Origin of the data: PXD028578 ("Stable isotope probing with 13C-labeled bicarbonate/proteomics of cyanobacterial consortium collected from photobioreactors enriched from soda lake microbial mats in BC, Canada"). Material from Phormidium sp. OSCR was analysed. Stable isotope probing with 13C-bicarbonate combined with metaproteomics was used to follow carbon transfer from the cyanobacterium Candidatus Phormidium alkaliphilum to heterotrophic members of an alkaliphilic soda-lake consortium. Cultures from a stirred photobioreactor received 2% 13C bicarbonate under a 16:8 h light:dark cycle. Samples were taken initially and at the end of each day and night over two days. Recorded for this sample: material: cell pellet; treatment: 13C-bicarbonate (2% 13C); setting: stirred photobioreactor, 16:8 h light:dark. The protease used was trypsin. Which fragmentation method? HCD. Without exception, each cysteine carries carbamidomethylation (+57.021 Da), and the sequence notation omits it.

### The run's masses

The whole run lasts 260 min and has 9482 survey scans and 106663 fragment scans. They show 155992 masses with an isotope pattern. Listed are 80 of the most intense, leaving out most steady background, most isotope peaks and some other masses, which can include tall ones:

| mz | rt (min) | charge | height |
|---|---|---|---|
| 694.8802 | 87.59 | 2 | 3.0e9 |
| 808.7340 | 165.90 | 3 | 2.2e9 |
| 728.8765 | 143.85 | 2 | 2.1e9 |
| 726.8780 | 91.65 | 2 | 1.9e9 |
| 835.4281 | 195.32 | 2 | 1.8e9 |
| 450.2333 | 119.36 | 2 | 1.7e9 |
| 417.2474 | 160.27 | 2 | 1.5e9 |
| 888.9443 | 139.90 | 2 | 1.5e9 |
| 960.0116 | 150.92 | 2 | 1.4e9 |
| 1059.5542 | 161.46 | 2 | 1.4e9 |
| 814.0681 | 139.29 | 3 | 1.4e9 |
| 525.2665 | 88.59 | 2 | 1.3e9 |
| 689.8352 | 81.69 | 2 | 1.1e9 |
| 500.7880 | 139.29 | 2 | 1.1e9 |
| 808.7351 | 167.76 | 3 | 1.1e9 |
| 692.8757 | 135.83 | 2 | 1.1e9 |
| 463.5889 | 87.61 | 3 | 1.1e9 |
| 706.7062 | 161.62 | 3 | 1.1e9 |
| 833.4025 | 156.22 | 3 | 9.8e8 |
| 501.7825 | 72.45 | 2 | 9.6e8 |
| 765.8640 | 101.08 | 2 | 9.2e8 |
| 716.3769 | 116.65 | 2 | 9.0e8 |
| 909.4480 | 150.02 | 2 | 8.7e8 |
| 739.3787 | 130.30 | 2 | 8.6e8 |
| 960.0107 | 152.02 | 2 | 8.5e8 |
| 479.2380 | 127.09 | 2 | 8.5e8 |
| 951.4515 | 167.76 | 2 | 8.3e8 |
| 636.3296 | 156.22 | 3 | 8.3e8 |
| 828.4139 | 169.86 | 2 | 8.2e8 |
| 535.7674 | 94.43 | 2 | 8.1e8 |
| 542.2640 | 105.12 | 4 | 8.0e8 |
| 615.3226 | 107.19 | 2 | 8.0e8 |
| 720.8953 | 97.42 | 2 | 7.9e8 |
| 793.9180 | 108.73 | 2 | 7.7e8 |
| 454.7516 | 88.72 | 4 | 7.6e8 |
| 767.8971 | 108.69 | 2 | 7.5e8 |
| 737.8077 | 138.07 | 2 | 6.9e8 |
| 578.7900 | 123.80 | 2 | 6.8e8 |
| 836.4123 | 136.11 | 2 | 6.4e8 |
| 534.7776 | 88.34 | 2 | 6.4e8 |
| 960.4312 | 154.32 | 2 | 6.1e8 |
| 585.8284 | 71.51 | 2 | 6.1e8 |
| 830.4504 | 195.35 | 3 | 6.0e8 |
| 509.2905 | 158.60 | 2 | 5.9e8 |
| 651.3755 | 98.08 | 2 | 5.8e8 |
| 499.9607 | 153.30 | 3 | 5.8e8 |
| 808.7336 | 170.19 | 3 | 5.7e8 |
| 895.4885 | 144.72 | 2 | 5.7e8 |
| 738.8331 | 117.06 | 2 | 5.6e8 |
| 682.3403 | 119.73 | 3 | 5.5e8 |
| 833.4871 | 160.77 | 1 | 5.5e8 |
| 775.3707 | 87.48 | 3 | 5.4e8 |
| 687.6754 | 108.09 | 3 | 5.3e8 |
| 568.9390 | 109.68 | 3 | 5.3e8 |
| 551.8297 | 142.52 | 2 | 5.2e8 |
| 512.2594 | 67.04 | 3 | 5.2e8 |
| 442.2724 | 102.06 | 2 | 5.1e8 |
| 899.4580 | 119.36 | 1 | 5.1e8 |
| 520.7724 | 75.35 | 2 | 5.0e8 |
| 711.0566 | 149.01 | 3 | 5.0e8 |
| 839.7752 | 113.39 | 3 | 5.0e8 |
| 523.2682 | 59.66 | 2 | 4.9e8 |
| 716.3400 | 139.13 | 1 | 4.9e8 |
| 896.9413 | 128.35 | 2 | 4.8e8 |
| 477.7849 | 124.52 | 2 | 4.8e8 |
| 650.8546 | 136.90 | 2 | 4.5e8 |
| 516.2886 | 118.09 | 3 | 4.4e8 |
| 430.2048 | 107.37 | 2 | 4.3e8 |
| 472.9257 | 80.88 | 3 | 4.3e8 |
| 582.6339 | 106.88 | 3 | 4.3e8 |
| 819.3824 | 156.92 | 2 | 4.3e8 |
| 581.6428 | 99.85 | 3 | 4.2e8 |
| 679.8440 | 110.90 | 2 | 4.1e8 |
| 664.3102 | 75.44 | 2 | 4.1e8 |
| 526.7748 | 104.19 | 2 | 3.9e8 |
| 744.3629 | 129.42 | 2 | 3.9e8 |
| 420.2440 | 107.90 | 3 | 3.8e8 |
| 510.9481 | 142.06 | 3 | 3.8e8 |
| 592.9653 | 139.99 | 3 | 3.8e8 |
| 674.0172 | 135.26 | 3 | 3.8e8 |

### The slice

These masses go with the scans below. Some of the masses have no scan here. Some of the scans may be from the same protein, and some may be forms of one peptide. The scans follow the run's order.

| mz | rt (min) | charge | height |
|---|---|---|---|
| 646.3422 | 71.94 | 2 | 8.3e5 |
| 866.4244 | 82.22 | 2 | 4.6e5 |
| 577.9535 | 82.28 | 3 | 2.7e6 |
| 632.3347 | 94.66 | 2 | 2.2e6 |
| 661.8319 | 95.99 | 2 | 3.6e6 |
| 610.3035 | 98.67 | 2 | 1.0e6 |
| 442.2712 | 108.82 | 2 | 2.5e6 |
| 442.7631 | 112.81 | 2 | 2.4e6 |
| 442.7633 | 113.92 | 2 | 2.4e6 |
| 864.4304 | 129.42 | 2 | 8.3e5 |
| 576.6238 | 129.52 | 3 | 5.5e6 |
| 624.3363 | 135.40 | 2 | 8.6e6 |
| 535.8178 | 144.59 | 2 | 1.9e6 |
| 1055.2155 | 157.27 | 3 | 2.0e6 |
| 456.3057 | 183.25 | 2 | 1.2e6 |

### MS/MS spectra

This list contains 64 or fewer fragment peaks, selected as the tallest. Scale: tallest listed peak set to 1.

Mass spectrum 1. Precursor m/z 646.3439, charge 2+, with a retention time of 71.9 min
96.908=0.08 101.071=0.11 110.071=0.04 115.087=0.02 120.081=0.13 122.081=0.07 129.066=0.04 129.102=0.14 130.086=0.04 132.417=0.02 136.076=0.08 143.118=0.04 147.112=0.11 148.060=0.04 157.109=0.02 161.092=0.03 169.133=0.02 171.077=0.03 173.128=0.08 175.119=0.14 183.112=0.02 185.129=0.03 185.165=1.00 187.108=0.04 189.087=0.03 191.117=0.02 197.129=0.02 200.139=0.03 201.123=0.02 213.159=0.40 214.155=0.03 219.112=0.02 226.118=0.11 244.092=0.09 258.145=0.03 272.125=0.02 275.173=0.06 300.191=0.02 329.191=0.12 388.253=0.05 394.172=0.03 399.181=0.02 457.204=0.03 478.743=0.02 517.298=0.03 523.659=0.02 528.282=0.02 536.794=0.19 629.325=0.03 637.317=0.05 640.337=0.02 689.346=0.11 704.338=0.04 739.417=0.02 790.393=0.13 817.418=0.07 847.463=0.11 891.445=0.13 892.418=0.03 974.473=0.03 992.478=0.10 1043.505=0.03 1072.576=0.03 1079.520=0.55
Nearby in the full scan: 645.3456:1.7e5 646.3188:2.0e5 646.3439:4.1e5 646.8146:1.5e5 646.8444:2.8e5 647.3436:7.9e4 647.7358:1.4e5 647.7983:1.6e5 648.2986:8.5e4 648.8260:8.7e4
First choice: IVSTTTGDELGAK
Conf.: 99%
Annotation:
96.908=0.08[unassigned] 101.071=0.11[internal GA-CO] 110.071=0.04[unassigned] 115.087=0.02[unassigned] 120.081=0.13[unassigned] 122.081=0.07[unassigned] 129.066=0.04[internal GA] 129.102=0.14[y1-H2O] 130.086=0.04[y1-NH3] 132.417=0.02[unassigned] 136.076=0.08[unassigned] 143.118=0.04[unassigned] 147.112=0.11[y1] 148.060=0.04[unassigned] 157.109=0.02[unassigned] 161.092=0.03[internal ST-CO] 169.133=0.02[unassigned] 171.077=0.03[internal ST-H2O] 173.128=0.08[unassigned] 175.119=0.14[unassigned] 183.112=0.02[unassigned] 185.129=0.03[unassigned] 185.165=1.00[a2] 187.108=0.04[internal VS] 189.087=0.03[internal ST] 191.117=0.02[unassigned] 197.129=0.02[unassigned] 200.139=0.03[y2-H2O] 201.123=0.02[y2-NH3] 213.159=0.40[b2] 214.155=0.03[unassigned] 219.112=0.02[unassigned] 226.118=0.11[unassigned] 244.092=0.09[unassigned] 258.145=0.03[y3-NH3] 272.125=0.02[unassigned] 275.173=0.06[y3] 300.191=0.02[b3] 329.191=0.12[unassigned] 388.253=0.05[y4] 394.172=0.03[unassigned] 399.181=0.02[unassigned] 457.204=0.03[unassigned] 478.743=0.02[unassigned] 517.298=0.03[y5] 523.659=0.02[unassigned] 528.282=0.02[unassigned] 536.794=0.19[unassigned] 629.325=0.03[unassigned] 637.317=0.05[unassigned] 640.337=0.02[unassigned] 689.346=0.11[y7] 704.338=0.04[unassigned] 739.417=0.02[unassigned] 790.393=0.13[y8] 817.418=0.07[unassigned] 847.463=0.11[unassigned] 891.445=0.13[y9] 892.418=0.03[unassigned] 974.473=0.03[y10-H2O] 992.478=0.10[y10] 1043.505=0.03[unassigned] 1072.576=0.03[unassigned] 1079.520=0.55[y11]

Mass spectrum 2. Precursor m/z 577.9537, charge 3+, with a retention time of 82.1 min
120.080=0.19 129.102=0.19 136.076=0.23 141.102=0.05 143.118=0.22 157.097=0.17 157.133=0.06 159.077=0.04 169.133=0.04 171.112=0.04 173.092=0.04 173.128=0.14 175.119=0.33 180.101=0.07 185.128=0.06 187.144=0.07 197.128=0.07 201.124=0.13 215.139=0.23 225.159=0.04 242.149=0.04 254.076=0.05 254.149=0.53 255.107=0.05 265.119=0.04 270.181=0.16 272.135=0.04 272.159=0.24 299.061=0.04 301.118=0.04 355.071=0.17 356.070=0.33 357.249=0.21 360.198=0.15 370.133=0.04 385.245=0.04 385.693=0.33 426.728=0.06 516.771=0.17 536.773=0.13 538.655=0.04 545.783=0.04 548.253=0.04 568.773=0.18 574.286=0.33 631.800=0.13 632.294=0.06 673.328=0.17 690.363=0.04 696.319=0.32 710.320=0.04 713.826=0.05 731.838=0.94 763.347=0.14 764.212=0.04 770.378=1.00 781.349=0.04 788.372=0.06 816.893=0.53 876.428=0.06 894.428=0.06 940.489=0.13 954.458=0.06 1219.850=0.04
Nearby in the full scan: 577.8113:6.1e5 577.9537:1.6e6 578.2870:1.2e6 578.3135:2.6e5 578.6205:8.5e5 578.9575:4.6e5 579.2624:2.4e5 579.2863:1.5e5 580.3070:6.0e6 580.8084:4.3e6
First choice: VGIAEDDRLGGTCVNR
Conf.: 99%
Annotation:
120.080=0.19[unassigned] 129.102=0.19[a2] 136.076=0.23[unassigned] 141.102=0.05[unassigned] 143.118=0.22[internal GI-CO] 157.097=0.17[b2] 157.133=0.06[internal IA-CO] 159.077=0.04[internal GT] 169.133=0.04[unassigned] 171.112=0.04[internal GI] 173.092=0.04[unassigned] 173.128=0.14[unassigned] 175.119=0.33[y1] 180.101=0.07[unassigned] 185.128=0.06[internal IA] 187.144=0.07[unassigned] 197.128=0.07[unassigned] 201.124=0.13[unassigned] 215.139=0.23[unassigned] 225.159=0.04[unassigned] 242.149=0.04[internal GIA] 254.076=0.05[unassigned] 254.149=0.53[unassigned] 255.107=0.05[unassigned] 265.119=0.04[unassigned] 270.181=0.16[b3] 272.135=0.04[y2-NH3] 272.159=0.24[unassigned] 299.061=0.04[unassigned] 301.118=0.04[unassigned] 355.071=0.17[unassigned] 356.070=0.33[unassigned] 357.249=0.21[unassigned] 360.198=0.15[unassigned] 370.133=0.04[unassigned] 385.245=0.04[unassigned] 385.693=0.33[unassigned] 426.728=0.06[unassigned] 516.771=0.17[y9(2+)] 536.773=0.13[unassigned] 538.655=0.04[unassigned] 545.783=0.04[unassigned] 548.253=0.04[y4] 568.773=0.18[unassigned] 574.286=0.33[y10(2+)] 631.800=0.13[y11(2+)] 632.294=0.06[unassigned] 673.328=0.17[unassigned] 690.363=0.04[unassigned] 696.319=0.32[y12(2+)] 710.320=0.04[unassigned] 713.826=0.05[b14-NH3(2+)] 731.838=0.94[y13(2+)] 763.347=0.14[y7] 764.212=0.04[unassigned] 770.378=1.00[unassigned] 781.349=0.04[unassigned] 788.372=0.06[y14(2+)] 816.893=0.53[y15(2+)] 876.428=0.06[y8] 894.428=0.06[unassigned] 940.489=0.13[unassigned] 954.458=0.06[unassigned] 1219.850=0.04[unassigned]

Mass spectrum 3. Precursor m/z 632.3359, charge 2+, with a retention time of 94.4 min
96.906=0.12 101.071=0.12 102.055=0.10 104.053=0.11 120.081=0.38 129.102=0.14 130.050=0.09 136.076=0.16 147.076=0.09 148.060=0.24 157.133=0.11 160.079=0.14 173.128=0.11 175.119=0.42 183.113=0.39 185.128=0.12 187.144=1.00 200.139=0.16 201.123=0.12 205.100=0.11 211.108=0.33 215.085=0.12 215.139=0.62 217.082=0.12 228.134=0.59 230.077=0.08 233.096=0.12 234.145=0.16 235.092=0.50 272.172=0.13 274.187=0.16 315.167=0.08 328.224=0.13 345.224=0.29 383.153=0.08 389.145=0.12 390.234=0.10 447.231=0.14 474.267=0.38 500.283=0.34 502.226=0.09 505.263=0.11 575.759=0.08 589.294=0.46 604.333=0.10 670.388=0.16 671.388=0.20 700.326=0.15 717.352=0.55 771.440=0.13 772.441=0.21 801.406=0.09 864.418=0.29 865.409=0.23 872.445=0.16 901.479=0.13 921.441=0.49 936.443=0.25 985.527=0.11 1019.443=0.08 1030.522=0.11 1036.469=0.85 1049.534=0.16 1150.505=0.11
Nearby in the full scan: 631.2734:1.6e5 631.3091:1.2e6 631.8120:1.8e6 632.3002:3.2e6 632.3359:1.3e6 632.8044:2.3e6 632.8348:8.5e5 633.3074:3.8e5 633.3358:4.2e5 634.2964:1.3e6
First choice: TLLANM[Oxidation]VDGVSK
Conf.: 99%
Annotation:
96.906=0.12[unassigned] 101.071=0.12[unassigned] 102.055=0.10[unassigned] 104.053=0.11[imm M] 120.081=0.38[unassigned] 129.102=0.14[y1-H2O] 130.050=0.09[unassigned] 136.076=0.16[unassigned] 147.076=0.09[unassigned] 148.060=0.24[unassigned] 157.133=0.11[unassigned] 160.079=0.14[unassigned] 173.128=0.11[unassigned] 175.119=0.42[unassigned] 183.113=0.39[unassigned] 185.128=0.12[unassigned] 187.144=1.00[a2] 200.139=0.16[unassigned] 201.123=0.12[unassigned] 205.100=0.11[unassigned] 211.108=0.33[unassigned] 215.085=0.12[unassigned] 215.139=0.62[b2] 217.082=0.12[unassigned] 228.134=0.59[unassigned] 230.077=0.08[unassigned] 233.096=0.12[unassigned] 234.145=0.16[y2] 235.092=0.50[unassigned] 272.172=0.13[unassigned] 274.187=0.16[unassigned] 315.167=0.08[unassigned] 328.224=0.13[b3] 345.224=0.29[unassigned] 383.153=0.08[unassigned] 389.145=0.12[unassigned] 390.234=0.10[y4] 447.231=0.14[unassigned] 474.267=0.38[unassigned] 500.283=0.34[unassigned] 502.226=0.09[unassigned] 505.263=0.11[y5] 575.759=0.08[unassigned] 589.294=0.46[unassigned] 604.333=0.10[y6] 670.388=0.16[unassigned] 671.388=0.20[unassigned] 700.326=0.15[unassigned] 717.352=0.55[unassigned] 771.440=0.13[unassigned] 772.441=0.21[unassigned] 801.406=0.09[y8-CH4SO] 864.418=0.29[unassigned] 865.409=0.23[y8] 872.445=0.16[y9-CH4SO] 901.479=0.13[unassigned] 921.441=0.49[unassigned] 936.443=0.25[y9] 985.527=0.11[y10-CH4SO] 1019.443=0.08[unassigned] 1030.522=0.11[b10] 1036.469=0.85[unassigned] 1049.534=0.16[y10] 1150.505=0.11[unassigned]

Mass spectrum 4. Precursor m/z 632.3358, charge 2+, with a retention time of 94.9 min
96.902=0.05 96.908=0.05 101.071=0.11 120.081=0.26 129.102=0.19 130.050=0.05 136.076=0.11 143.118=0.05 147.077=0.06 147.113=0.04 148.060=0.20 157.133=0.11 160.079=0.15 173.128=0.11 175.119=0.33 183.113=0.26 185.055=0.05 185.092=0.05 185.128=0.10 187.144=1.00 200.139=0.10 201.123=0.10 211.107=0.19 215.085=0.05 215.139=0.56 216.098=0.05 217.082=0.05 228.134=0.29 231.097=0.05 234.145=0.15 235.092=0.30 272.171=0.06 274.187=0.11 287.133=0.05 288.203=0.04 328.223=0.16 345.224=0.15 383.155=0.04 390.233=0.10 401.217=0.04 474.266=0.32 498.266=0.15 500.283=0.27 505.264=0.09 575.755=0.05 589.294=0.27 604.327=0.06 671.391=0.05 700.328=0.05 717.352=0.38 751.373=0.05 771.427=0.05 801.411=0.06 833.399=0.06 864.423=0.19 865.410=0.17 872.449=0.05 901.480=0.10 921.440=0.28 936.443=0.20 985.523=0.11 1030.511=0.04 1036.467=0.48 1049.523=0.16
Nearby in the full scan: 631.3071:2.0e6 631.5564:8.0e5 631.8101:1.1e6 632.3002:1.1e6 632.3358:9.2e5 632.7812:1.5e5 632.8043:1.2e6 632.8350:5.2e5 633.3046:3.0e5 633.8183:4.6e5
The same precursor as scan 3. Recurring here: scan 3's b10, y2, y4, y5, y6, y8, y9 and y10.
First choice: TLLANM[Oxidation]VDGVSK
Conf.: 99%
Annotation:
96.902=0.05[unassigned] 96.908=0.05[unassigned] 101.071=0.11[unassigned] 120.081=0.26[unassigned] 129.102=0.19[y1-H2O] 130.050=0.05[unassigned] 136.076=0.11[unassigned] 143.118=0.05[unassigned] 147.077=0.06[unassigned] 147.113=0.04[y1] 148.060=0.20[unassigned] 157.133=0.11[unassigned] 160.079=0.15[unassigned] 173.128=0.11[unassigned] 175.119=0.33[unassigned] 183.113=0.26[unassigned] 185.055=0.05[unassigned] 185.092=0.05[unassigned] 185.128=0.10[unassigned] 187.144=1.00[a2] 200.139=0.10[unassigned] 201.123=0.10[unassigned] 211.107=0.19[unassigned] 215.085=0.05[unassigned] 215.139=0.56[b2] 216.098=0.05[unassigned] 217.082=0.05[unassigned] 228.134=0.29[unassigned] 231.097=0.05[unassigned] 234.145=0.15[y2] 235.092=0.30[unassigned] 272.171=0.06[unassigned] 274.187=0.11[unassigned] 287.133=0.05[unassigned] 288.203=0.04[unassigned] 328.223=0.16[b3] 345.224=0.15[unassigned] 383.155=0.04[unassigned] 390.233=0.10[y4] 401.217=0.04[unassigned] 474.266=0.32[unassigned] 498.266=0.15[unassigned] 500.283=0.27[unassigned] 505.264=0.09[y5] 575.755=0.05[unassigned] 589.294=0.27[unassigned] 604.327=0.06[y6] 671.391=0.05[unassigned] 700.328=0.05[unassigned] 717.352=0.38[unassigned] 751.373=0.05[y7] 771.427=0.05[unassigned] 801.411=0.06[y8-CH4SO] 833.399=0.06[unassigned] 864.423=0.19[unassigned] 865.410=0.17[y8] 872.449=0.05[y9-CH4SO] 901.480=0.10[unassigned] 921.440=0.28[unassigned] 936.443=0.20[y9] 985.523=0.11[unassigned] 1030.511=0.04[b10] 1036.467=0.48[unassigned] 1049.523=0.16[y10]

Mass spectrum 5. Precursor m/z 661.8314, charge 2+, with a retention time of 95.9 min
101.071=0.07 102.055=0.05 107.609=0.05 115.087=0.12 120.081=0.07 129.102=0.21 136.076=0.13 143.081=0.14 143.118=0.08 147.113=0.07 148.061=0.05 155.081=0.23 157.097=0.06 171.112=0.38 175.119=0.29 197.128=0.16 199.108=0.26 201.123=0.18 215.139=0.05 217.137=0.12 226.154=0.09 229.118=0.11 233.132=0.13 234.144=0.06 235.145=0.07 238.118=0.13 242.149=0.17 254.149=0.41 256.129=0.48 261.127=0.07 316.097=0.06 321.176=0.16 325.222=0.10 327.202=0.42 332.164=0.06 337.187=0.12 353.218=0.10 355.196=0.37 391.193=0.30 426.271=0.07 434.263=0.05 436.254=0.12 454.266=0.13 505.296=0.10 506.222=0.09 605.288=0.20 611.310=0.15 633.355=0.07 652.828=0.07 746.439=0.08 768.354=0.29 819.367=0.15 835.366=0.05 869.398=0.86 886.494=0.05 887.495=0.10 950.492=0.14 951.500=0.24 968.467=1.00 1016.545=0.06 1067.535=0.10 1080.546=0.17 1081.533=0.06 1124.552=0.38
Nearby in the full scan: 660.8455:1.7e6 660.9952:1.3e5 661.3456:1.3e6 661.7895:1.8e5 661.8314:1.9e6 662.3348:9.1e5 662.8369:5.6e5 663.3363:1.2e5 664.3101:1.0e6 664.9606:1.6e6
First choice: TPGVVTYVDSER
Conf.: 99%
Annotation:
101.071=0.07[unassigned] 102.055=0.05[imm E] 107.609=0.05[unassigned] 115.087=0.12[unassigned] 120.081=0.07[unassigned] 129.102=0.21[internal GV-CO] 136.076=0.13[imm Y] 143.081=0.14[unassigned] 143.118=0.08[unassigned] 147.113=0.07[unassigned] 148.061=0.05[unassigned] 155.081=0.23[internal PG] 157.097=0.06[internal GV] 171.112=0.38[a2] 175.119=0.29[y1] 197.128=0.16[unassigned] 199.108=0.26[b2] 201.123=0.18[internal VT] 215.139=0.05[unassigned] 217.137=0.12[unassigned] 226.154=0.09[unassigned] 229.118=0.11[unassigned] 233.132=0.13[unassigned] 234.144=0.06[unassigned] 235.145=0.07[unassigned] 238.118=0.13[b3-H2O] 242.149=0.17[unassigned] 254.149=0.41[internal PGV] 256.129=0.48[b3] 261.127=0.07[unassigned] 316.097=0.06[unassigned] 321.176=0.16[unassigned] 325.222=0.10[unassigned] 327.202=0.42[a4] 332.164=0.06[unassigned] 337.187=0.12[b4-H2O] 353.218=0.10[internal PGVV] 355.196=0.37[b4] 391.193=0.30[y3] 426.271=0.07[a5] 434.263=0.05[unassigned] 436.254=0.12[b5-H2O] 454.266=0.13[b5] 505.296=0.10[unassigned] 506.222=0.09[y4] 605.288=0.20[y5] 611.310=0.15[y11(2+)] 633.355=0.07[unassigned] 652.828=0.07[parent-H2O(2+)] 746.439=0.08[unassigned] 768.354=0.29[y6] 819.367=0.15[unassigned] 835.366=0.05[unassigned] 869.398=0.86[y7] 886.494=0.05[unassigned] 887.495=0.10[unassigned] 950.492=0.14[unassigned] 951.500=0.24[unassigned] 968.467=1.00[y8] 1016.545=0.06[unassigned] 1067.535=0.10[y9] 1080.546=0.17[unassigned] 1081.533=0.06[unassigned] 1124.552=0.38[y10]
Likely co-fragmented peptide: AAVEGM[Oxidation]LQALSSK, 2+, precursor 660.84. Ions: b2 143.081, y1 147.113, y2 234.144, b3 242.149, y3 321.176, y4 434.263, y5 505.296, y6 633.355, y7 746.439, y9 950.492

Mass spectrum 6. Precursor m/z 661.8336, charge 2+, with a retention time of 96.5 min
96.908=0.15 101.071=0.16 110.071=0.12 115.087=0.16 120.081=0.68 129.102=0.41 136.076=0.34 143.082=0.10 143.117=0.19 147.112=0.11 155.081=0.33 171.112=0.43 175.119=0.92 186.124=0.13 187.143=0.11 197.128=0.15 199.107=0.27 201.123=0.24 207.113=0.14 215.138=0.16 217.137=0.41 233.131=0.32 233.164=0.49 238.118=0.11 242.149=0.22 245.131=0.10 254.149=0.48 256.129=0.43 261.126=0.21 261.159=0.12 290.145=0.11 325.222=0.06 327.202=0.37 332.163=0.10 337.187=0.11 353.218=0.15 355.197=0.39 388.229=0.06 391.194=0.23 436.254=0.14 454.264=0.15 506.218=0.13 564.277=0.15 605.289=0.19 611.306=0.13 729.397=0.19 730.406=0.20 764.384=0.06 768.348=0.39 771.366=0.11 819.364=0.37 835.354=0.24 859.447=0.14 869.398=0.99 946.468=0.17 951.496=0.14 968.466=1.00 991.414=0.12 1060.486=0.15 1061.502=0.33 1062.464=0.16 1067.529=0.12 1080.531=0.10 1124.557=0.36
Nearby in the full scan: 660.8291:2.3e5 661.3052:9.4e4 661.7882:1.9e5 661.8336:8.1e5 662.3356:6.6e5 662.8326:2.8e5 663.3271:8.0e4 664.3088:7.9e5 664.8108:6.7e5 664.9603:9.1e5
The same precursor as scan 5. Recurring here: scan 5's y4, y5, y6, y7, y8, y9, y10 and y11(2+).
First choice: TPGVVTYVDSER
Conf.: 99%
Annotation:
96.908=0.15[unassigned] 101.071=0.16[unassigned] 110.071=0.12[unassigned] 115.087=0.16[unassigned] 120.081=0.68[unassigned] 129.102=0.41[unassigned] 136.076=0.34[imm Y] 143.082=0.10[unassigned] 143.117=0.19[unassigned] 147.112=0.11[unassigned] 155.081=0.33[internal PG] 171.112=0.43[a2] 175.119=0.92[y1] 186.124=0.13[unassigned] 187.143=0.11[unassigned] 197.128=0.15[unassigned] 199.107=0.27[b2] 201.123=0.24[internal VT] 207.113=0.14[unassigned] 215.138=0.16[unassigned] 217.137=0.41[unassigned] 233.131=0.32[unassigned] 233.164=0.49[unassigned] 238.118=0.11[b3-H2O] 242.149=0.22[unassigned] 245.131=0.10[unassigned] 254.149=0.48[internal PGV] 256.129=0.43[b3] 261.126=0.21[unassigned] 261.159=0.12[unassigned] 290.145=0.11[unassigned] 325.222=0.06[unassigned] 327.202=0.37[a4] 332.163=0.10[unassigned] 337.187=0.11[b4-H2O] 353.218=0.15[internal PGVV] 355.197=0.39[b4] 388.229=0.06[unassigned] 391.194=0.23[y3] 436.254=0.14[b5-H2O] 454.264=0.15[b5] 506.218=0.13[y4] 564.277=0.15[unassigned] 605.289=0.19[y5] 611.306=0.13[y11(2+)] 729.397=0.19[unassigned] 730.406=0.20[unassigned] 764.384=0.06[unassigned] 768.348=0.39[y6] 771.366=0.11[unassigned] 819.364=0.37[unassigned] 835.354=0.24[unassigned] 859.447=0.14[unassigned] 869.398=0.99[y7] 946.468=0.17[unassigned] 951.496=0.14[unassigned] 968.466=1.00[y8] 991.414=0.12[unassigned] 1060.486=0.15[unassigned] 1061.502=0.33[unassigned] 1062.464=0.16[unassigned] 1067.529=0.12[y9] 1080.531=0.10[unassigned] 1124.557=0.36[y10]

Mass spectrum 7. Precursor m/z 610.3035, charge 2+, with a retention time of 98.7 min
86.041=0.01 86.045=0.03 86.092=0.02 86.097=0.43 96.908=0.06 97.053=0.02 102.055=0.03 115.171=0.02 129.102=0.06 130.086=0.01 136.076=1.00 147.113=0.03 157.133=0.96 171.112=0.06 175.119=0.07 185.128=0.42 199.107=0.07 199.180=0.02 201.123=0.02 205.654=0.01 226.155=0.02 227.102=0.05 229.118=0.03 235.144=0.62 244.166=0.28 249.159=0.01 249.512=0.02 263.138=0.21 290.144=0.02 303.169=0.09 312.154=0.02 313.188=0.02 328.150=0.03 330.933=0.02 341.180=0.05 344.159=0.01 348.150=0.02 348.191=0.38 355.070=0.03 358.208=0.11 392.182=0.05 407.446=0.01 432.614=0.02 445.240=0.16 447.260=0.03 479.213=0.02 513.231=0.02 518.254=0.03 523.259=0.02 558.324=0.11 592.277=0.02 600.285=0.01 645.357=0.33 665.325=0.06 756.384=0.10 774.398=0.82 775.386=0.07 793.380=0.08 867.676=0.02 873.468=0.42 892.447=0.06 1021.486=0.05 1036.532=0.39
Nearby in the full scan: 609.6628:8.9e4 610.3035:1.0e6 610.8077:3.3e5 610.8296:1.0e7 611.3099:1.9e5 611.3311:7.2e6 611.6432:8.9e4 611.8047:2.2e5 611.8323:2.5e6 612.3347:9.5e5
First choice: TPEVQFVEDR
Conf.: 90%
Annotation:
86.041=0.01[unassigned] 86.045=0.03[unassigned] 86.092=0.02[unassigned] 86.097=0.43[unassigned] 96.908=0.06[unassigned] 97.053=0.02[unassigned] 102.055=0.03[imm E] 115.171=0.02[unassigned] 129.102=0.06[unassigned] 130.086=0.01[unassigned] 136.076=1.00[unassigned] 147.113=0.03[unassigned] 157.133=0.96[unassigned] 171.112=0.06[a2] 175.119=0.07[y1] 185.128=0.42[unassigned] 199.107=0.07[b2] 199.180=0.02[unassigned] 201.123=0.02[unassigned] 205.654=0.01[unassigned] 226.155=0.02[unassigned] 227.102=0.05[unassigned] 229.118=0.03[unassigned] 235.144=0.62[unassigned] 244.166=0.28[unassigned] 249.159=0.01[unassigned] 249.512=0.02[unassigned] 263.138=0.21[unassigned] 290.144=0.02[y2] 303.169=0.09[unassigned] 312.154=0.02[unassigned] 313.188=0.02[unassigned] 328.150=0.03[b3] 330.933=0.02[unassigned] 341.180=0.05[unassigned] 344.159=0.01[unassigned] 348.150=0.02[unassigned] 348.191=0.38[unassigned] 355.070=0.03[unassigned] 358.208=0.11[unassigned] 392.182=0.05[unassigned] 407.446=0.01[unassigned] 432.614=0.02[unassigned] 445.240=0.16[unassigned] 447.260=0.03[unassigned] 479.213=0.02[unassigned] 513.231=0.02[unassigned] 518.254=0.03[y4] 523.259=0.02[unassigned] 558.324=0.11[unassigned] 592.277=0.02[unassigned] 600.285=0.01[unassigned] 645.357=0.33[unassigned] 665.325=0.06[y5] 756.384=0.10[unassigned] 774.398=0.82[unassigned] 775.386=0.07[unassigned] 793.380=0.08[y6] 867.676=0.02[unassigned] 873.468=0.42[unassigned] 892.447=0.06[y7] 1021.486=0.05[y8] 1036.532=0.39[unassigned]
Likely co-fragmented peptide: AIYVESLSNPK, 2+, precursor 610.83. Ions: y1 147.113, b2 185.128, y2 244.166, b3 348.191, y3 358.208, y4 445.240, b4 447.260, y5 558.324, y6 645.357, y7 774.398, y8 873.468, y9 1036.532

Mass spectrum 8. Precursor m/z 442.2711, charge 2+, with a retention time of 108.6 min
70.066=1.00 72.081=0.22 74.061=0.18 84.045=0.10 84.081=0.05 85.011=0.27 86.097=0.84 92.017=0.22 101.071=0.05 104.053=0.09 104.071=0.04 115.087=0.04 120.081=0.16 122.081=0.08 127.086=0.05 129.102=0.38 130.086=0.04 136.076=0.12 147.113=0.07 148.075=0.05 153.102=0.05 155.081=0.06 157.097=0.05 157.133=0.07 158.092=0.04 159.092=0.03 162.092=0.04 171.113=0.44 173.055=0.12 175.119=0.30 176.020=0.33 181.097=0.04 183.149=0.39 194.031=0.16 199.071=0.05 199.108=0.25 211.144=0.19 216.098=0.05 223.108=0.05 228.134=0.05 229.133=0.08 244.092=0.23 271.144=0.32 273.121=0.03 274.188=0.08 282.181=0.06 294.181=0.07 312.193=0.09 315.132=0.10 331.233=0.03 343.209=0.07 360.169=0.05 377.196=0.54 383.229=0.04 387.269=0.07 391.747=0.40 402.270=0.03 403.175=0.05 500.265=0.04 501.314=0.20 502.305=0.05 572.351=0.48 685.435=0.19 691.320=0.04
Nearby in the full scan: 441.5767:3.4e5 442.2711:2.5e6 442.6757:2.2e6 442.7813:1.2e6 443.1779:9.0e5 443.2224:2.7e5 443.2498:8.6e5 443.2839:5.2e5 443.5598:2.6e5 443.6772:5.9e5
First choice: TPLANLVR
Conf.: 60%
Competing matches: TPLANIVR (20%); TPIANLVR (20%)
Annotation for the leading candidate:
70.066=1.00[imm P] 72.081=0.22[imm V] 74.061=0.18[a1] 84.045=0.10[unassigned] 84.081=0.05[unassigned] 85.011=0.27[unassigned] 86.097=0.84[imm L/I] 92.017=0.22[unassigned] 101.071=0.05[unassigned] 104.053=0.09[unassigned] 104.071=0.04[unassigned] 115.087=0.04[unassigned] 120.081=0.16[unassigned] 122.081=0.08[unassigned] 127.086=0.05[unassigned] 129.102=0.38[unassigned] 130.086=0.04[unassigned] 136.076=0.12[unassigned] 147.113=0.07[unassigned] 148.075=0.05[unassigned] 153.102=0.05[unassigned] 155.081=0.06[unassigned] 157.097=0.05[unassigned] 157.133=0.07[unassigned] 158.092=0.04[y1-NH3] 159.092=0.03[unassigned] 162.092=0.04[unassigned] 171.113=0.44[a2] 173.055=0.12[unassigned] 175.119=0.30[y1] 176.020=0.33[unassigned] 181.097=0.04[b2-H2O] 183.149=0.39[internal PL-CO] 194.031=0.16[unassigned] 199.071=0.05[unassigned] 199.108=0.25[b2] 211.144=0.19[internal PL] 216.098=0.05[unassigned] 223.108=0.05[unassigned] 228.134=0.05[internal NL] 229.133=0.08[unassigned] 244.092=0.23[unassigned] 271.144=0.32[unassigned] 273.121=0.03[unassigned] 274.188=0.08[y2] 282.181=0.06[internal PLA] 294.181=0.07[b3-H2O] 312.193=0.09[b3] 315.132=0.10[unassigned] 331.233=0.03[unassigned] 343.209=0.07[unassigned] 360.169=0.05[unassigned] 377.196=0.54[unassigned] 383.229=0.04[b4] 387.269=0.07[y3] 391.747=0.40[y7(2+)] 402.270=0.03[unassigned] 403.175=0.05[unassigned] 500.265=0.04[unassigned] 501.314=0.20[y4] 502.305=0.05[unassigned] 572.351=0.48[y5] 685.435=0.19[y6] 691.320=0.04[unassigned]

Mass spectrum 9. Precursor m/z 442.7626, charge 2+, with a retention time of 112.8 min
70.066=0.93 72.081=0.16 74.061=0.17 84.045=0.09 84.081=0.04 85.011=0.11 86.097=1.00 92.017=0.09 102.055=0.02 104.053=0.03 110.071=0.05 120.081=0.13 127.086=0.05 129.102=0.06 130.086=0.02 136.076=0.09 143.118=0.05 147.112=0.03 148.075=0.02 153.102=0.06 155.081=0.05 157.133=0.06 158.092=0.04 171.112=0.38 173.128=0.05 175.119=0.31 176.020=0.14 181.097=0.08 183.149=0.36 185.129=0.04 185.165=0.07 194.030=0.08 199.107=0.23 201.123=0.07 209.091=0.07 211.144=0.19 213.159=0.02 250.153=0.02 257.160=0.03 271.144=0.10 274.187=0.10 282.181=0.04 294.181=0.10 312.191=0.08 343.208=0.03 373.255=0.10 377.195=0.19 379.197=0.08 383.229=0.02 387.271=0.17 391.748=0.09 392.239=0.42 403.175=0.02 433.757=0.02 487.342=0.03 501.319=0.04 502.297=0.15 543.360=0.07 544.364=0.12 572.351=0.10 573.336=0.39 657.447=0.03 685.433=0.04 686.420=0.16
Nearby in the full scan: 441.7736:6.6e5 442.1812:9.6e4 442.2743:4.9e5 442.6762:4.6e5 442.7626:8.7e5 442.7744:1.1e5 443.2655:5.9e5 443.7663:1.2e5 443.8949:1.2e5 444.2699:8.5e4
First choice: TPLAN[Deamidated]LVR
Conf.: 35%
Competing matches: TPLAN[Deamidated]IVR (30%); TPIAN[Deamidated]LVR (30%)
Annotation for the leading candidate:
70.066=0.93[imm P] 72.081=0.16[imm V] 74.061=0.17[a1] 84.045=0.09[unassigned] 84.081=0.04[unassigned] 85.011=0.11[unassigned] 86.097=1.00[imm L/I] 92.017=0.09[unassigned] 102.055=0.02[unassigned] 104.053=0.03[unassigned] 110.071=0.05[unassigned] 120.081=0.13[unassigned] 127.086=0.05[unassigned] 129.102=0.06[unassigned] 130.086=0.02[unassigned] 136.076=0.09[unassigned] 143.118=0.05[unassigned] 147.112=0.03[unassigned] 148.075=0.02[unassigned] 153.102=0.06[unassigned] 155.081=0.05[unassigned] 157.133=0.06[internal LA-CO] 158.092=0.04[y1-NH3] 171.112=0.38[a2] 173.128=0.05[unassigned] 175.119=0.31[y1] 176.020=0.14[unassigned] 181.097=0.08[b2-H2O] 183.149=0.36[internal PL-CO] 185.129=0.04[internal LA] 185.165=0.07[internal LV-CO] 194.030=0.08[unassigned] 199.107=0.23[b2] 201.123=0.07[unassigned] 209.091=0.07[unassigned] 211.144=0.19[internal PL] 213.159=0.02[internal LV] 250.153=0.02[unassigned] 257.160=0.03[y2-NH3] 271.144=0.10[unassigned] 274.187=0.10[y2] 282.181=0.04[internal PLA] 294.181=0.10[b3-H2O] 312.191=0.08[b3] 343.208=0.03[unassigned] 373.255=0.10[unassigned] 377.195=0.19[unassigned] 379.197=0.08[unassigned] 383.229=0.02[b4] 387.271=0.17[y3] 391.748=0.09[unassigned] 392.239=0.42[y7(2+)] 403.175=0.02[unassigned] 433.757=0.02[parent-H2O(2+)] 487.342=0.03[unassigned] 501.319=0.04[unassigned] 502.297=0.15[y4] 543.360=0.07[unassigned] 544.364=0.12[unassigned] 572.351=0.10[unassigned] 573.336=0.39[y5] 657.447=0.03[unassigned] 685.433=0.04[unassigned] 686.420=0.16[y6]

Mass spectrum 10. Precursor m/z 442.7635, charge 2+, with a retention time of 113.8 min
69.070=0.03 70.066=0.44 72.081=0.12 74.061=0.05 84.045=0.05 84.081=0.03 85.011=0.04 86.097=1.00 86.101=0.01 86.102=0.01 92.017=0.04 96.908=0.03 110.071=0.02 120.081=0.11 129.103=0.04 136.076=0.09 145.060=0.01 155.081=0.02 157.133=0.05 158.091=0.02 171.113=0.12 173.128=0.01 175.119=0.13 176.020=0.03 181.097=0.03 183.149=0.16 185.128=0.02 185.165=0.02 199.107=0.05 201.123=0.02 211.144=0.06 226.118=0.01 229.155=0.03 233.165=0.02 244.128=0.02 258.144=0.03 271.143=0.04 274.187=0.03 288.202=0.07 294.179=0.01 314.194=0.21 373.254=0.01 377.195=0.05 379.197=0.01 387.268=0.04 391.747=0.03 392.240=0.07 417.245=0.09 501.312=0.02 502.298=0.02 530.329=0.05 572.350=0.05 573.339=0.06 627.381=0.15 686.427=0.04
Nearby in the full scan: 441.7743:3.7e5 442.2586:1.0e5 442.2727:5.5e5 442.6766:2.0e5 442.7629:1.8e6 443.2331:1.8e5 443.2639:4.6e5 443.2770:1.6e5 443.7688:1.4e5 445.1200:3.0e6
First choice: TPLAN[Deamidated]LVR
Conf.: 30%
Competing matches: TPLAN[Deamidated]IVR (30%); TPIAN[Deamidated]LVR (30%)
Annotation for the leading candidate:
69.070=0.03[unassigned] 70.066=0.44[imm P] 72.081=0.12[imm V] 74.061=0.05[a1] 84.045=0.05[unassigned] 84.081=0.03[unassigned] 85.011=0.04[unassigned] 86.097=1.00[imm L/I] 86.101=0.01[unassigned] 86.102=0.01[unassigned] 92.017=0.04[unassigned] 96.908=0.03[unassigned] 110.071=0.02[unassigned] 120.081=0.11[unassigned] 129.103=0.04[unassigned] 136.076=0.09[unassigned] 145.060=0.01[unassigned] 155.081=0.02[unassigned] 157.133=0.05[internal LA-CO] 158.091=0.02[y1-NH3] 171.113=0.12[a2] 173.128=0.01[unassigned] 175.119=0.13[y1] 176.020=0.03[unassigned] 181.097=0.03[b2-H2O] 183.149=0.16[internal PL-CO] 185.128=0.02[internal LA] 185.165=0.02[unassigned] 199.107=0.05[b2] 201.123=0.02[unassigned] 211.144=0.06[internal PL] 226.118=0.01[unassigned] 229.155=0.03[unassigned] 233.165=0.02[unassigned] 244.128=0.02[unassigned] 258.144=0.03[unassigned] 271.143=0.04[unassigned] 274.187=0.03[y2] 288.202=0.07[unassigned] 294.179=0.01[b3-H2O] 314.194=0.21[unassigned] 373.254=0.01[unassigned] 377.195=0.05[unassigned] 379.197=0.01[unassigned] 387.268=0.04[y3] 391.747=0.03[unassigned] 392.240=0.07[y7(2+)] 417.245=0.09[unassigned] 501.312=0.02[unassigned] 502.298=0.02[y4] 530.329=0.05[unassigned] 572.350=0.05[unassigned] 573.339=0.06[y5] 627.381=0.15[unassigned] 686.427=0.04[unassigned]

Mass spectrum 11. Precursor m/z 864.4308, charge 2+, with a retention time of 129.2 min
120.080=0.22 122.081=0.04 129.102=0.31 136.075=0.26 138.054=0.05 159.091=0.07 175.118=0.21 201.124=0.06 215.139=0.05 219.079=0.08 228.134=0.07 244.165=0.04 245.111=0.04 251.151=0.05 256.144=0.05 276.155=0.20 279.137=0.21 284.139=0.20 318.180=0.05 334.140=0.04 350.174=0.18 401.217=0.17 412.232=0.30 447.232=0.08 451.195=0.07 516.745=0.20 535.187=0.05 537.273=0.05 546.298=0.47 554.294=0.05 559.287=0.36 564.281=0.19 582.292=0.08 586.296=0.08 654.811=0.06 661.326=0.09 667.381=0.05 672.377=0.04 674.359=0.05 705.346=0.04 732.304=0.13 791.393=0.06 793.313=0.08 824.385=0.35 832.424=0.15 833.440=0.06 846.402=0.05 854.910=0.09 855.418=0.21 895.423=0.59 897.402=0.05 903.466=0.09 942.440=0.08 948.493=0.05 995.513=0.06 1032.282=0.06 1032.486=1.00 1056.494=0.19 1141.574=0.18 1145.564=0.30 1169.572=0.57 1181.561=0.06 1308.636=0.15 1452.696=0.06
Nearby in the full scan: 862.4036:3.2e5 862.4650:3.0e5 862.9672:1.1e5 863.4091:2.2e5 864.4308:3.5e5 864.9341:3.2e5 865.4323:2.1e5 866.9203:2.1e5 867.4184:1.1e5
First choice: FGLTYIHAYDVSQGR isolated at M+1
Conf.: 99%
Annotation:
120.080=0.22[imm F] 122.081=0.04[unassigned] 129.102=0.31[unassigned] 136.075=0.26[imm Y] 138.054=0.05[unassigned] 159.091=0.07[unassigned] 175.118=0.21[y1] 201.124=0.06[unassigned] 215.139=0.05[internal LT] 219.079=0.08[unassigned] 228.134=0.07[unassigned] 244.165=0.04[unassigned] 245.111=0.04[unassigned] 251.151=0.05[internal IH] 256.144=0.05[unassigned] 276.155=0.20[unassigned] 279.137=0.21[unassigned] 284.139=0.20[unassigned] 318.180=0.05[b3] 334.140=0.04[unassigned] 350.174=0.18[unassigned] 401.217=0.17[b4-H2O] 412.232=0.30[unassigned] 447.232=0.08[y4] 451.195=0.07[unassigned] 516.745=0.20[y9(2+)] 535.187=0.05[unassigned] 537.273=0.05[unassigned] 546.298=0.47[y5] 554.294=0.05[a5] 559.287=0.36[unassigned] 564.281=0.19[b5-H2O] 582.292=0.08[b5] 586.296=0.08[unassigned] 654.811=0.06[y11(2+)] 661.326=0.09[y6] 667.381=0.05[unassigned] 672.377=0.04[unassigned] 674.359=0.05[unassigned] 705.346=0.04[y12(2+)] 732.304=0.13[unassigned] 791.393=0.06[unassigned] 793.313=0.08[unassigned] 824.385=0.35[y7] 832.424=0.15[b7] 833.440=0.06[unassigned] 846.402=0.05[unassigned] 854.910=0.09[parent-H2O(2+)] 855.418=0.21[parent-NH3(2+)] 895.423=0.59[y8] 897.402=0.05[unassigned] 903.466=0.09[b8] 942.440=0.08[unassigned] 948.493=0.05[unassigned] 995.513=0.06[unassigned] 1032.282=0.06[unassigned] 1032.486=1.00[y9] 1056.494=0.19[unassigned] 1141.574=0.18[unassigned] 1145.564=0.30[y10] 1169.572=0.57[unassigned] 1181.561=0.06[b10] 1308.636=0.15[y11] 1452.696=0.06[unassigned]

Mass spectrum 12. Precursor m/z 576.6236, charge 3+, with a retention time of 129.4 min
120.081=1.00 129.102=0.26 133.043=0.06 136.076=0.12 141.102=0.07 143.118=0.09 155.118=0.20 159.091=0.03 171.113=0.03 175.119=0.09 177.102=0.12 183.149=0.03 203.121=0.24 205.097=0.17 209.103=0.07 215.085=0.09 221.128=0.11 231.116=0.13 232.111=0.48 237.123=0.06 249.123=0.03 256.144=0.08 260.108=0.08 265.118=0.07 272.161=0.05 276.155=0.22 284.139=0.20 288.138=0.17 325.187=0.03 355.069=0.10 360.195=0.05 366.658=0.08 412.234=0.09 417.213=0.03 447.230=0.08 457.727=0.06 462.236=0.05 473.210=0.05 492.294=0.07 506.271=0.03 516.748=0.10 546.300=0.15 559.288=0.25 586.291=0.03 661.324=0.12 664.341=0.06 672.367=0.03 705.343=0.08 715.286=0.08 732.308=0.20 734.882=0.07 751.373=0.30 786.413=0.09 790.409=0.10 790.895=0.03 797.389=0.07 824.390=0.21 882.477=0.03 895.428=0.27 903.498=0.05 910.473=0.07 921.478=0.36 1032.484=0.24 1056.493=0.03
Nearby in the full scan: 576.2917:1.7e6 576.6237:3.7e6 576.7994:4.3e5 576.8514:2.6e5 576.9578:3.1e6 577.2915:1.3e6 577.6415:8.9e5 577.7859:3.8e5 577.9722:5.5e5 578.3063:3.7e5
First choice: FGLTYIHAYDVSQGR isolated at M+1
Conf.: 99%
Annotation:
120.081=1.00[imm F] 129.102=0.26[unassigned] 133.043=0.06[unassigned] 136.076=0.12[imm Y] 141.102=0.07[unassigned] 143.118=0.09[unassigned] 155.118=0.20[unassigned] 159.091=0.03[unassigned] 171.113=0.03[unassigned] 175.119=0.09[y1] 177.102=0.12[a2] 183.149=0.03[unassigned] 203.121=0.24[unassigned] 205.097=0.17[b2] 209.103=0.07[unassigned] 215.085=0.09[unassigned] 221.128=0.11[unassigned] 231.116=0.13[unassigned] 232.111=0.48[unassigned] 237.123=0.06[unassigned] 249.123=0.03[unassigned] 256.144=0.08[unassigned] 260.108=0.08[unassigned] 265.118=0.07[unassigned] 272.161=0.05[internal GLT] 276.155=0.22[unassigned] 284.139=0.20[unassigned] 288.138=0.17[unassigned] 325.187=0.03[unassigned] 355.069=0.10[unassigned] 360.195=0.05[y3] 366.658=0.08[unassigned] 412.234=0.09[unassigned] 417.213=0.03[unassigned] 447.230=0.08[y4] 457.727=0.06[unassigned] 462.236=0.05[unassigned] 473.210=0.05[unassigned] 492.294=0.07[unassigned] 506.271=0.03[unassigned] 516.748=0.10[y9(2+)] 546.300=0.15[y5] 559.288=0.25[unassigned] 586.291=0.03[unassigned] 661.324=0.12[y6] 664.341=0.06[unassigned] 672.367=0.03[unassigned] 705.343=0.08[y12(2+)] 715.286=0.08[unassigned] 732.308=0.20[unassigned] 734.882=0.07[unassigned] 751.373=0.30[unassigned] 786.413=0.09[unassigned] 790.409=0.10[unassigned] 790.895=0.03[unassigned] 797.389=0.07[unassigned] 824.390=0.21[y7] 882.477=0.03[unassigned] 895.428=0.27[y8] 903.498=0.05[unassigned] 910.473=0.07[unassigned] 921.478=0.36[unassigned] 1032.484=0.24[y9] 1056.493=0.03[unassigned]

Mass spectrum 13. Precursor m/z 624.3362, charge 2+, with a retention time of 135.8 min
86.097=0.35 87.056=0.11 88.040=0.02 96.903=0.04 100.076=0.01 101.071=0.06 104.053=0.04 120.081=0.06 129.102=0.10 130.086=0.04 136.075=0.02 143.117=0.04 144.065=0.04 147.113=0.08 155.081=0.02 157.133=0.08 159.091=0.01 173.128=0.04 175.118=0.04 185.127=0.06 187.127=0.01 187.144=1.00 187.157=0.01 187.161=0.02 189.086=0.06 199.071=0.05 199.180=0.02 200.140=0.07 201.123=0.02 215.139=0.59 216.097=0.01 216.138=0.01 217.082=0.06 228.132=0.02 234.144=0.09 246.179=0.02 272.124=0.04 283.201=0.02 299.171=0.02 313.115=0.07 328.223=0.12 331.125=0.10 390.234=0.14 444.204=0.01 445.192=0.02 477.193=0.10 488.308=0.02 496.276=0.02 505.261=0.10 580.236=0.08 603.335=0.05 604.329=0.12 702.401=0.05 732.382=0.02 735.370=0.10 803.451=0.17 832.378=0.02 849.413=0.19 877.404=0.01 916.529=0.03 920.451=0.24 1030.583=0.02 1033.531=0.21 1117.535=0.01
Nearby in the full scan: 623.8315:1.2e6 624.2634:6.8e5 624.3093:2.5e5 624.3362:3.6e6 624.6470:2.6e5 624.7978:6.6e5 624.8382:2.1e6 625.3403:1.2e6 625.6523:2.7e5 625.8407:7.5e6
Relative to scan 4, this peptide measures about 16.00 Da lighter. Shared peaks include that scan's b2, b3, y1, y2, y4, y5 and y6. Shifted by that mass: scan 4's y7 to 735.370, y8 to 849.413, y9 to 920.451, y10 to 1033.531.
First choice: TLLANMVDGVSK
Conf.: 99%
Annotation:
86.097=0.35[imm L/I] 87.056=0.11[imm N] 88.040=0.02[imm D] 96.903=0.04[unassigned] 100.076=0.01[unassigned] 101.071=0.06[unassigned] 104.053=0.04[imm M] 120.081=0.06[unassigned] 129.102=0.10[y1-H2O] 130.086=0.04[y1-NH3] 136.075=0.02[unassigned] 143.117=0.04[unassigned] 144.065=0.04[unassigned] 147.113=0.08[y1] 155.081=0.02[unassigned] 157.133=0.08[internal LA-CO] 159.091=0.01[unassigned] 173.128=0.04[unassigned] 175.118=0.04[unassigned] 185.127=0.06[internal LA] 187.127=0.01[unassigned] 187.144=1.00[a2] 187.157=0.01[unassigned] 187.161=0.02[unassigned] 189.086=0.06[unassigned] 199.071=0.05[unassigned] 199.180=0.02[unassigned] 200.140=0.07[unassigned] 201.123=0.02[unassigned] 215.139=0.59[b2] 216.097=0.01[unassigned] 216.138=0.01[unassigned] 217.082=0.06[unassigned] 228.132=0.02[unassigned] 234.144=0.09[y2] 246.179=0.02[unassigned] 272.124=0.04[internal VDG] 283.201=0.02[unassigned] 299.171=0.02[internal LAN] 313.115=0.07[unassigned] 328.223=0.12[b3] 331.125=0.10[unassigned] 390.234=0.14[y4] 444.204=0.01[unassigned] 445.192=0.02[unassigned] 477.193=0.10[unassigned] 488.308=0.02[unassigned] 496.276=0.02[b5-NH3] 505.261=0.10[y5] 580.236=0.08[unassigned] 603.335=0.05[unassigned] 604.329=0.12[y6] 702.401=0.05[unassigned] 732.382=0.02[unassigned] 735.370=0.10[y7] 803.451=0.17[unassigned] 832.378=0.02[unassigned] 849.413=0.19[y8] 877.404=0.01[unassigned] 916.529=0.03[unassigned] 920.451=0.24[y9] 1030.583=0.02[unassigned] 1033.531=0.21[y10] 1117.535=0.01[unassigned]
Likely co-fragmented peptide: DTNITVDELVK, 2+, precursor 623.83. Ions: b2 217.082, y2 246.179, b3 331.125, y4 488.308, y5 603.335, y6 702.401, y7 803.451, y8 916.529, y9 1030.583

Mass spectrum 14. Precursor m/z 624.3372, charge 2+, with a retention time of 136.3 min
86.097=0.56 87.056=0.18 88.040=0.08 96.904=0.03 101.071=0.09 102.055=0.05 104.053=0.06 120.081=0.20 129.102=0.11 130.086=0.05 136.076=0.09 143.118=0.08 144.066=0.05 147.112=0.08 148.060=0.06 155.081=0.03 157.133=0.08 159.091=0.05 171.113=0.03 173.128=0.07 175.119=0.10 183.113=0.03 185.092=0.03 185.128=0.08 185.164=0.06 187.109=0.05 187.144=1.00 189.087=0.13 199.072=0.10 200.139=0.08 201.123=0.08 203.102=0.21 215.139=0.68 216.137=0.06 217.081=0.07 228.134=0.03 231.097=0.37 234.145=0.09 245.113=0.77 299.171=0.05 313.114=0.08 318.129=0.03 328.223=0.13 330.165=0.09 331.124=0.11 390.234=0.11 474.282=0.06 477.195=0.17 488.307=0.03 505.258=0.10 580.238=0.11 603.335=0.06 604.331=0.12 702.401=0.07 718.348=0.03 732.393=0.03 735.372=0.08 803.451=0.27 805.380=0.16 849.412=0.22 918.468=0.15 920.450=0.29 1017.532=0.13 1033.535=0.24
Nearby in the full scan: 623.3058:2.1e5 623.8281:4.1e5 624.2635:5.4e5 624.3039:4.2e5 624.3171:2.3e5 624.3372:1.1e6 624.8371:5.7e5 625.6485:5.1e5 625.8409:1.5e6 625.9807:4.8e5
Same precursor as scan 13. Recurring here: that scan's y2, y4, y5, y6, y7, y8, y9 and y10.
First choice: TLLANMVDGVSK
Conf.: 99%
Annotation:
86.097=0.56[imm L/I] 87.056=0.18[imm N] 88.040=0.08[imm D] 96.904=0.03[unassigned] 101.071=0.09[unassigned] 102.055=0.05[unassigned] 104.053=0.06[imm M] 120.081=0.20[unassigned] 129.102=0.11[y1-H2O] 130.086=0.05[y1-NH3] 136.076=0.09[unassigned] 143.118=0.08[unassigned] 144.066=0.05[unassigned] 147.112=0.08[y1] 148.060=0.06[unassigned] 155.081=0.03[unassigned] 157.133=0.08[internal LA-CO] 159.091=0.05[unassigned] 171.113=0.03[unassigned] 173.128=0.07[unassigned] 175.119=0.10[unassigned] 183.113=0.03[unassigned] 185.092=0.03[unassigned] 185.128=0.08[internal LA] 185.164=0.06[unassigned] 187.109=0.05[internal VS] 187.144=1.00[a2] 189.087=0.13[unassigned] 199.072=0.10[unassigned] 200.139=0.08[unassigned] 201.123=0.08[unassigned] 203.102=0.21[unassigned] 215.139=0.68[b2] 216.137=0.06[y2-H2O] 217.081=0.07[unassigned] 228.134=0.03[unassigned] 231.097=0.37[unassigned] 234.145=0.09[y2] 245.113=0.77[unassigned] 299.171=0.05[internal LAN] 313.114=0.08[unassigned] 318.129=0.03[unassigned] 328.223=0.13[b3] 330.165=0.09[unassigned] 331.124=0.11[unassigned] 390.234=0.11[y4] 474.282=0.06[unassigned] 477.195=0.17[unassigned] 488.307=0.03[unassigned] 505.258=0.10[y5] 580.238=0.11[unassigned] 603.335=0.06[unassigned] 604.331=0.12[y6] 702.401=0.07[unassigned] 718.348=0.03[y7-NH3] 732.393=0.03[unassigned] 735.372=0.08[y7] 803.451=0.27[unassigned] 805.380=0.16[unassigned] 849.412=0.22[y8] 918.468=0.15[unassigned] 920.450=0.29[y9] 1017.532=0.13[unassigned] 1033.535=0.24[y10]

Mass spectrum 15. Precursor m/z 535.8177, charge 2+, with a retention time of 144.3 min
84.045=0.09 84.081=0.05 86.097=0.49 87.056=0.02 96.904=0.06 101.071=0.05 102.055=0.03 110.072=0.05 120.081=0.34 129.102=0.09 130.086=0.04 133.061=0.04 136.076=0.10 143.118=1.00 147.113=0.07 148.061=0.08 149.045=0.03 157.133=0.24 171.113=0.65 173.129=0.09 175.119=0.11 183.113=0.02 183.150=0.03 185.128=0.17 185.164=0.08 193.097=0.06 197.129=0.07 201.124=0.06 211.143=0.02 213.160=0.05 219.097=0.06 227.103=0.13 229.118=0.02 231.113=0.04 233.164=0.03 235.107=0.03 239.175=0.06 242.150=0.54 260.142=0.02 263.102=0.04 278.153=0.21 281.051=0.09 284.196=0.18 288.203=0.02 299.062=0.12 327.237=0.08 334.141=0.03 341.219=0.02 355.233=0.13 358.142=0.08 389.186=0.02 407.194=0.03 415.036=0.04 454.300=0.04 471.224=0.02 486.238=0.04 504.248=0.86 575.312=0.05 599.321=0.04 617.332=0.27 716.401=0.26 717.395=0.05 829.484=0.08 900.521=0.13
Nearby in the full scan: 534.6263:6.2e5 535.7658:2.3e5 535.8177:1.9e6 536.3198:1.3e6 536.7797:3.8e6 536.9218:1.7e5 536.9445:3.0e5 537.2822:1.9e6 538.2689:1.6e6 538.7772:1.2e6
First choice: AVALVIPEMK
Conf.: 99%
Annotation:
84.045=0.09[imm E-H2O] 84.081=0.05[imm K-NH3] 86.097=0.49[imm L/I] 87.056=0.02[unassigned] 96.904=0.06[unassigned] 101.071=0.05[unassigned] 102.055=0.03[imm E] 110.072=0.05[unassigned] 120.081=0.34[unassigned] 129.102=0.09[y1-H2O] 130.086=0.04[y1-NH3] 133.061=0.04[unassigned] 136.076=0.10[unassigned] 143.118=1.00[a2] 147.113=0.07[y1] 148.061=0.08[unassigned] 149.045=0.03[unassigned] 157.133=0.24[internal AL-CO] 171.113=0.65[b2] 173.129=0.09[unassigned] 175.119=0.11[unassigned] 183.113=0.02[unassigned] 183.150=0.03[internal IP-CO] 185.128=0.17[internal AL] 185.164=0.08[internal LV-CO] 193.097=0.06[unassigned] 197.129=0.07[unassigned] 201.124=0.06[unassigned] 211.143=0.02[internal IP] 213.160=0.05[internal LV] 219.097=0.06[unassigned] 227.103=0.13[internal PE] 229.118=0.02[unassigned] 231.113=0.04[unassigned] 233.164=0.03[unassigned] 235.107=0.03[unassigned] 239.175=0.06[unassigned] 242.150=0.54[b3] 260.142=0.02[y2-H2O] 263.102=0.04[unassigned] 278.153=0.21[y2] 281.051=0.09[unassigned] 284.196=0.18[internal VAL] 288.203=0.02[unassigned] 299.062=0.12[unassigned] 327.237=0.08[a4] 334.141=0.03[unassigned] 341.219=0.02[unassigned] 355.233=0.13[b4] 358.142=0.08[internal PEM] 389.186=0.02[y3-H2O] 407.194=0.03[y3] 415.036=0.04[unassigned] 454.300=0.04[b5] 471.224=0.02[internal IPEM] 486.238=0.04[y4-H2O] 504.248=0.86[y4] 575.312=0.05[unassigned] 599.321=0.04[y5-H2O] 617.332=0.27[y5] 716.401=0.26[y6] 717.395=0.05[unassigned] 829.484=0.08[y7] 900.521=0.13[y8]

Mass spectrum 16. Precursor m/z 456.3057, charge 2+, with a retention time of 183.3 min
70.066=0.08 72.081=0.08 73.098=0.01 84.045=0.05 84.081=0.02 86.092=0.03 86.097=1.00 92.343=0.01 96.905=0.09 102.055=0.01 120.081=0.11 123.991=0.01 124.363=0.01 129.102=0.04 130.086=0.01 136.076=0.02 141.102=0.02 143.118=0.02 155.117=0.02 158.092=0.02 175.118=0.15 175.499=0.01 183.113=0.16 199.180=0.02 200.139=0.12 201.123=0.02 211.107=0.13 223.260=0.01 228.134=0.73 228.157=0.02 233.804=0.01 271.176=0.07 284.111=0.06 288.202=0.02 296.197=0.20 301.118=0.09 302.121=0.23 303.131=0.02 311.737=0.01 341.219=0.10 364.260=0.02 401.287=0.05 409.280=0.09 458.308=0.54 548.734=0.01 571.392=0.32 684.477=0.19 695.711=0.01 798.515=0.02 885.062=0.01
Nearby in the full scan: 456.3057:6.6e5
First choice: LNLLGLLR
Conf.: 70%
Competing matches: LNILGLLR (25%)
Annotation for the leading candidate:
70.066=0.08[unassigned] 72.081=0.08[unassigned] 73.098=0.01[unassigned] 84.045=0.05[unassigned] 84.081=0.02[unassigned] 86.092=0.03[unassigned] 86.097=1.00[imm L/I] 92.343=0.01[unassigned] 96.905=0.09[unassigned] 102.055=0.01[unassigned] 120.081=0.11[unassigned] 123.991=0.01[unassigned] 124.363=0.01[unassigned] 129.102=0.04[unassigned] 130.086=0.01[unassigned] 136.076=0.02[unassigned] 141.102=0.02[unassigned] 143.118=0.02[unassigned] 155.117=0.02[unassigned] 158.092=0.02[y1-NH3] 175.118=0.15[y1] 175.499=0.01[unassigned] 183.113=0.16[unassigned] 199.180=0.02[unassigned] 200.139=0.12[a2] 201.123=0.02[unassigned] 211.107=0.13[b2-NH3] 223.260=0.01[unassigned] 228.134=0.73[b2] 228.157=0.02[unassigned] 233.804=0.01[unassigned] 271.176=0.07[y2-NH3] 284.111=0.06[unassigned] 288.202=0.02[y2] 296.197=0.20[unassigned] 301.118=0.09[unassigned] 302.121=0.23[unassigned] 303.131=0.02[unassigned] 311.737=0.01[unassigned] 341.219=0.10[b3] 364.260=0.02[unassigned] 401.287=0.05[y3] 409.280=0.09[unassigned] 458.308=0.54[y4] 548.734=0.01[unassigned] 571.392=0.32[y5] 684.477=0.19[y6] 695.711=0.01[unassigned] 798.515=0.02[y7] 885.062=0.01[unassigned]

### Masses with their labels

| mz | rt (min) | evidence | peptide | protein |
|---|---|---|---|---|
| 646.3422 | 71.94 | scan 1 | IVSTTTGDELGAK | - |
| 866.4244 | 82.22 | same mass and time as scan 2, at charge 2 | VGIAEDDRLGGTCVNR | - |
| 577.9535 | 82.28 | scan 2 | VGIAEDDRLGGTCVNR | - |
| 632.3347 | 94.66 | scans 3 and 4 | TLLANM[Oxidation]VDGVSK | - |
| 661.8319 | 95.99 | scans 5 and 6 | TPGVVTYVDSER | - |
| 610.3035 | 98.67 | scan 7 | TPEVQFVEDR | - |
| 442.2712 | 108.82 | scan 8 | TPLANLVR (I or L uncertain) | - |
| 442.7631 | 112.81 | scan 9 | TPLAN[Deamidated]LVR (I or L uncertain) | - |
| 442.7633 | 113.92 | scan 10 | TPLAN[Deamidated]LVR (I or L uncertain) | - |
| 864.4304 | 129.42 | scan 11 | FGLTYIHAYDVSQGR isolated at M+1 | - |
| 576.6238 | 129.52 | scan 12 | FGLTYIHAYDVSQGR isolated at M+1 | - |
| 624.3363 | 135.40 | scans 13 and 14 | TLLANMVDGVSK | - |
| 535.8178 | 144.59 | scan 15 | AVALVIPEMK | - |
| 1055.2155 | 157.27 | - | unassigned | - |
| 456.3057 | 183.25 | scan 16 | LNLLGLLR (I or L uncertain) | glyS |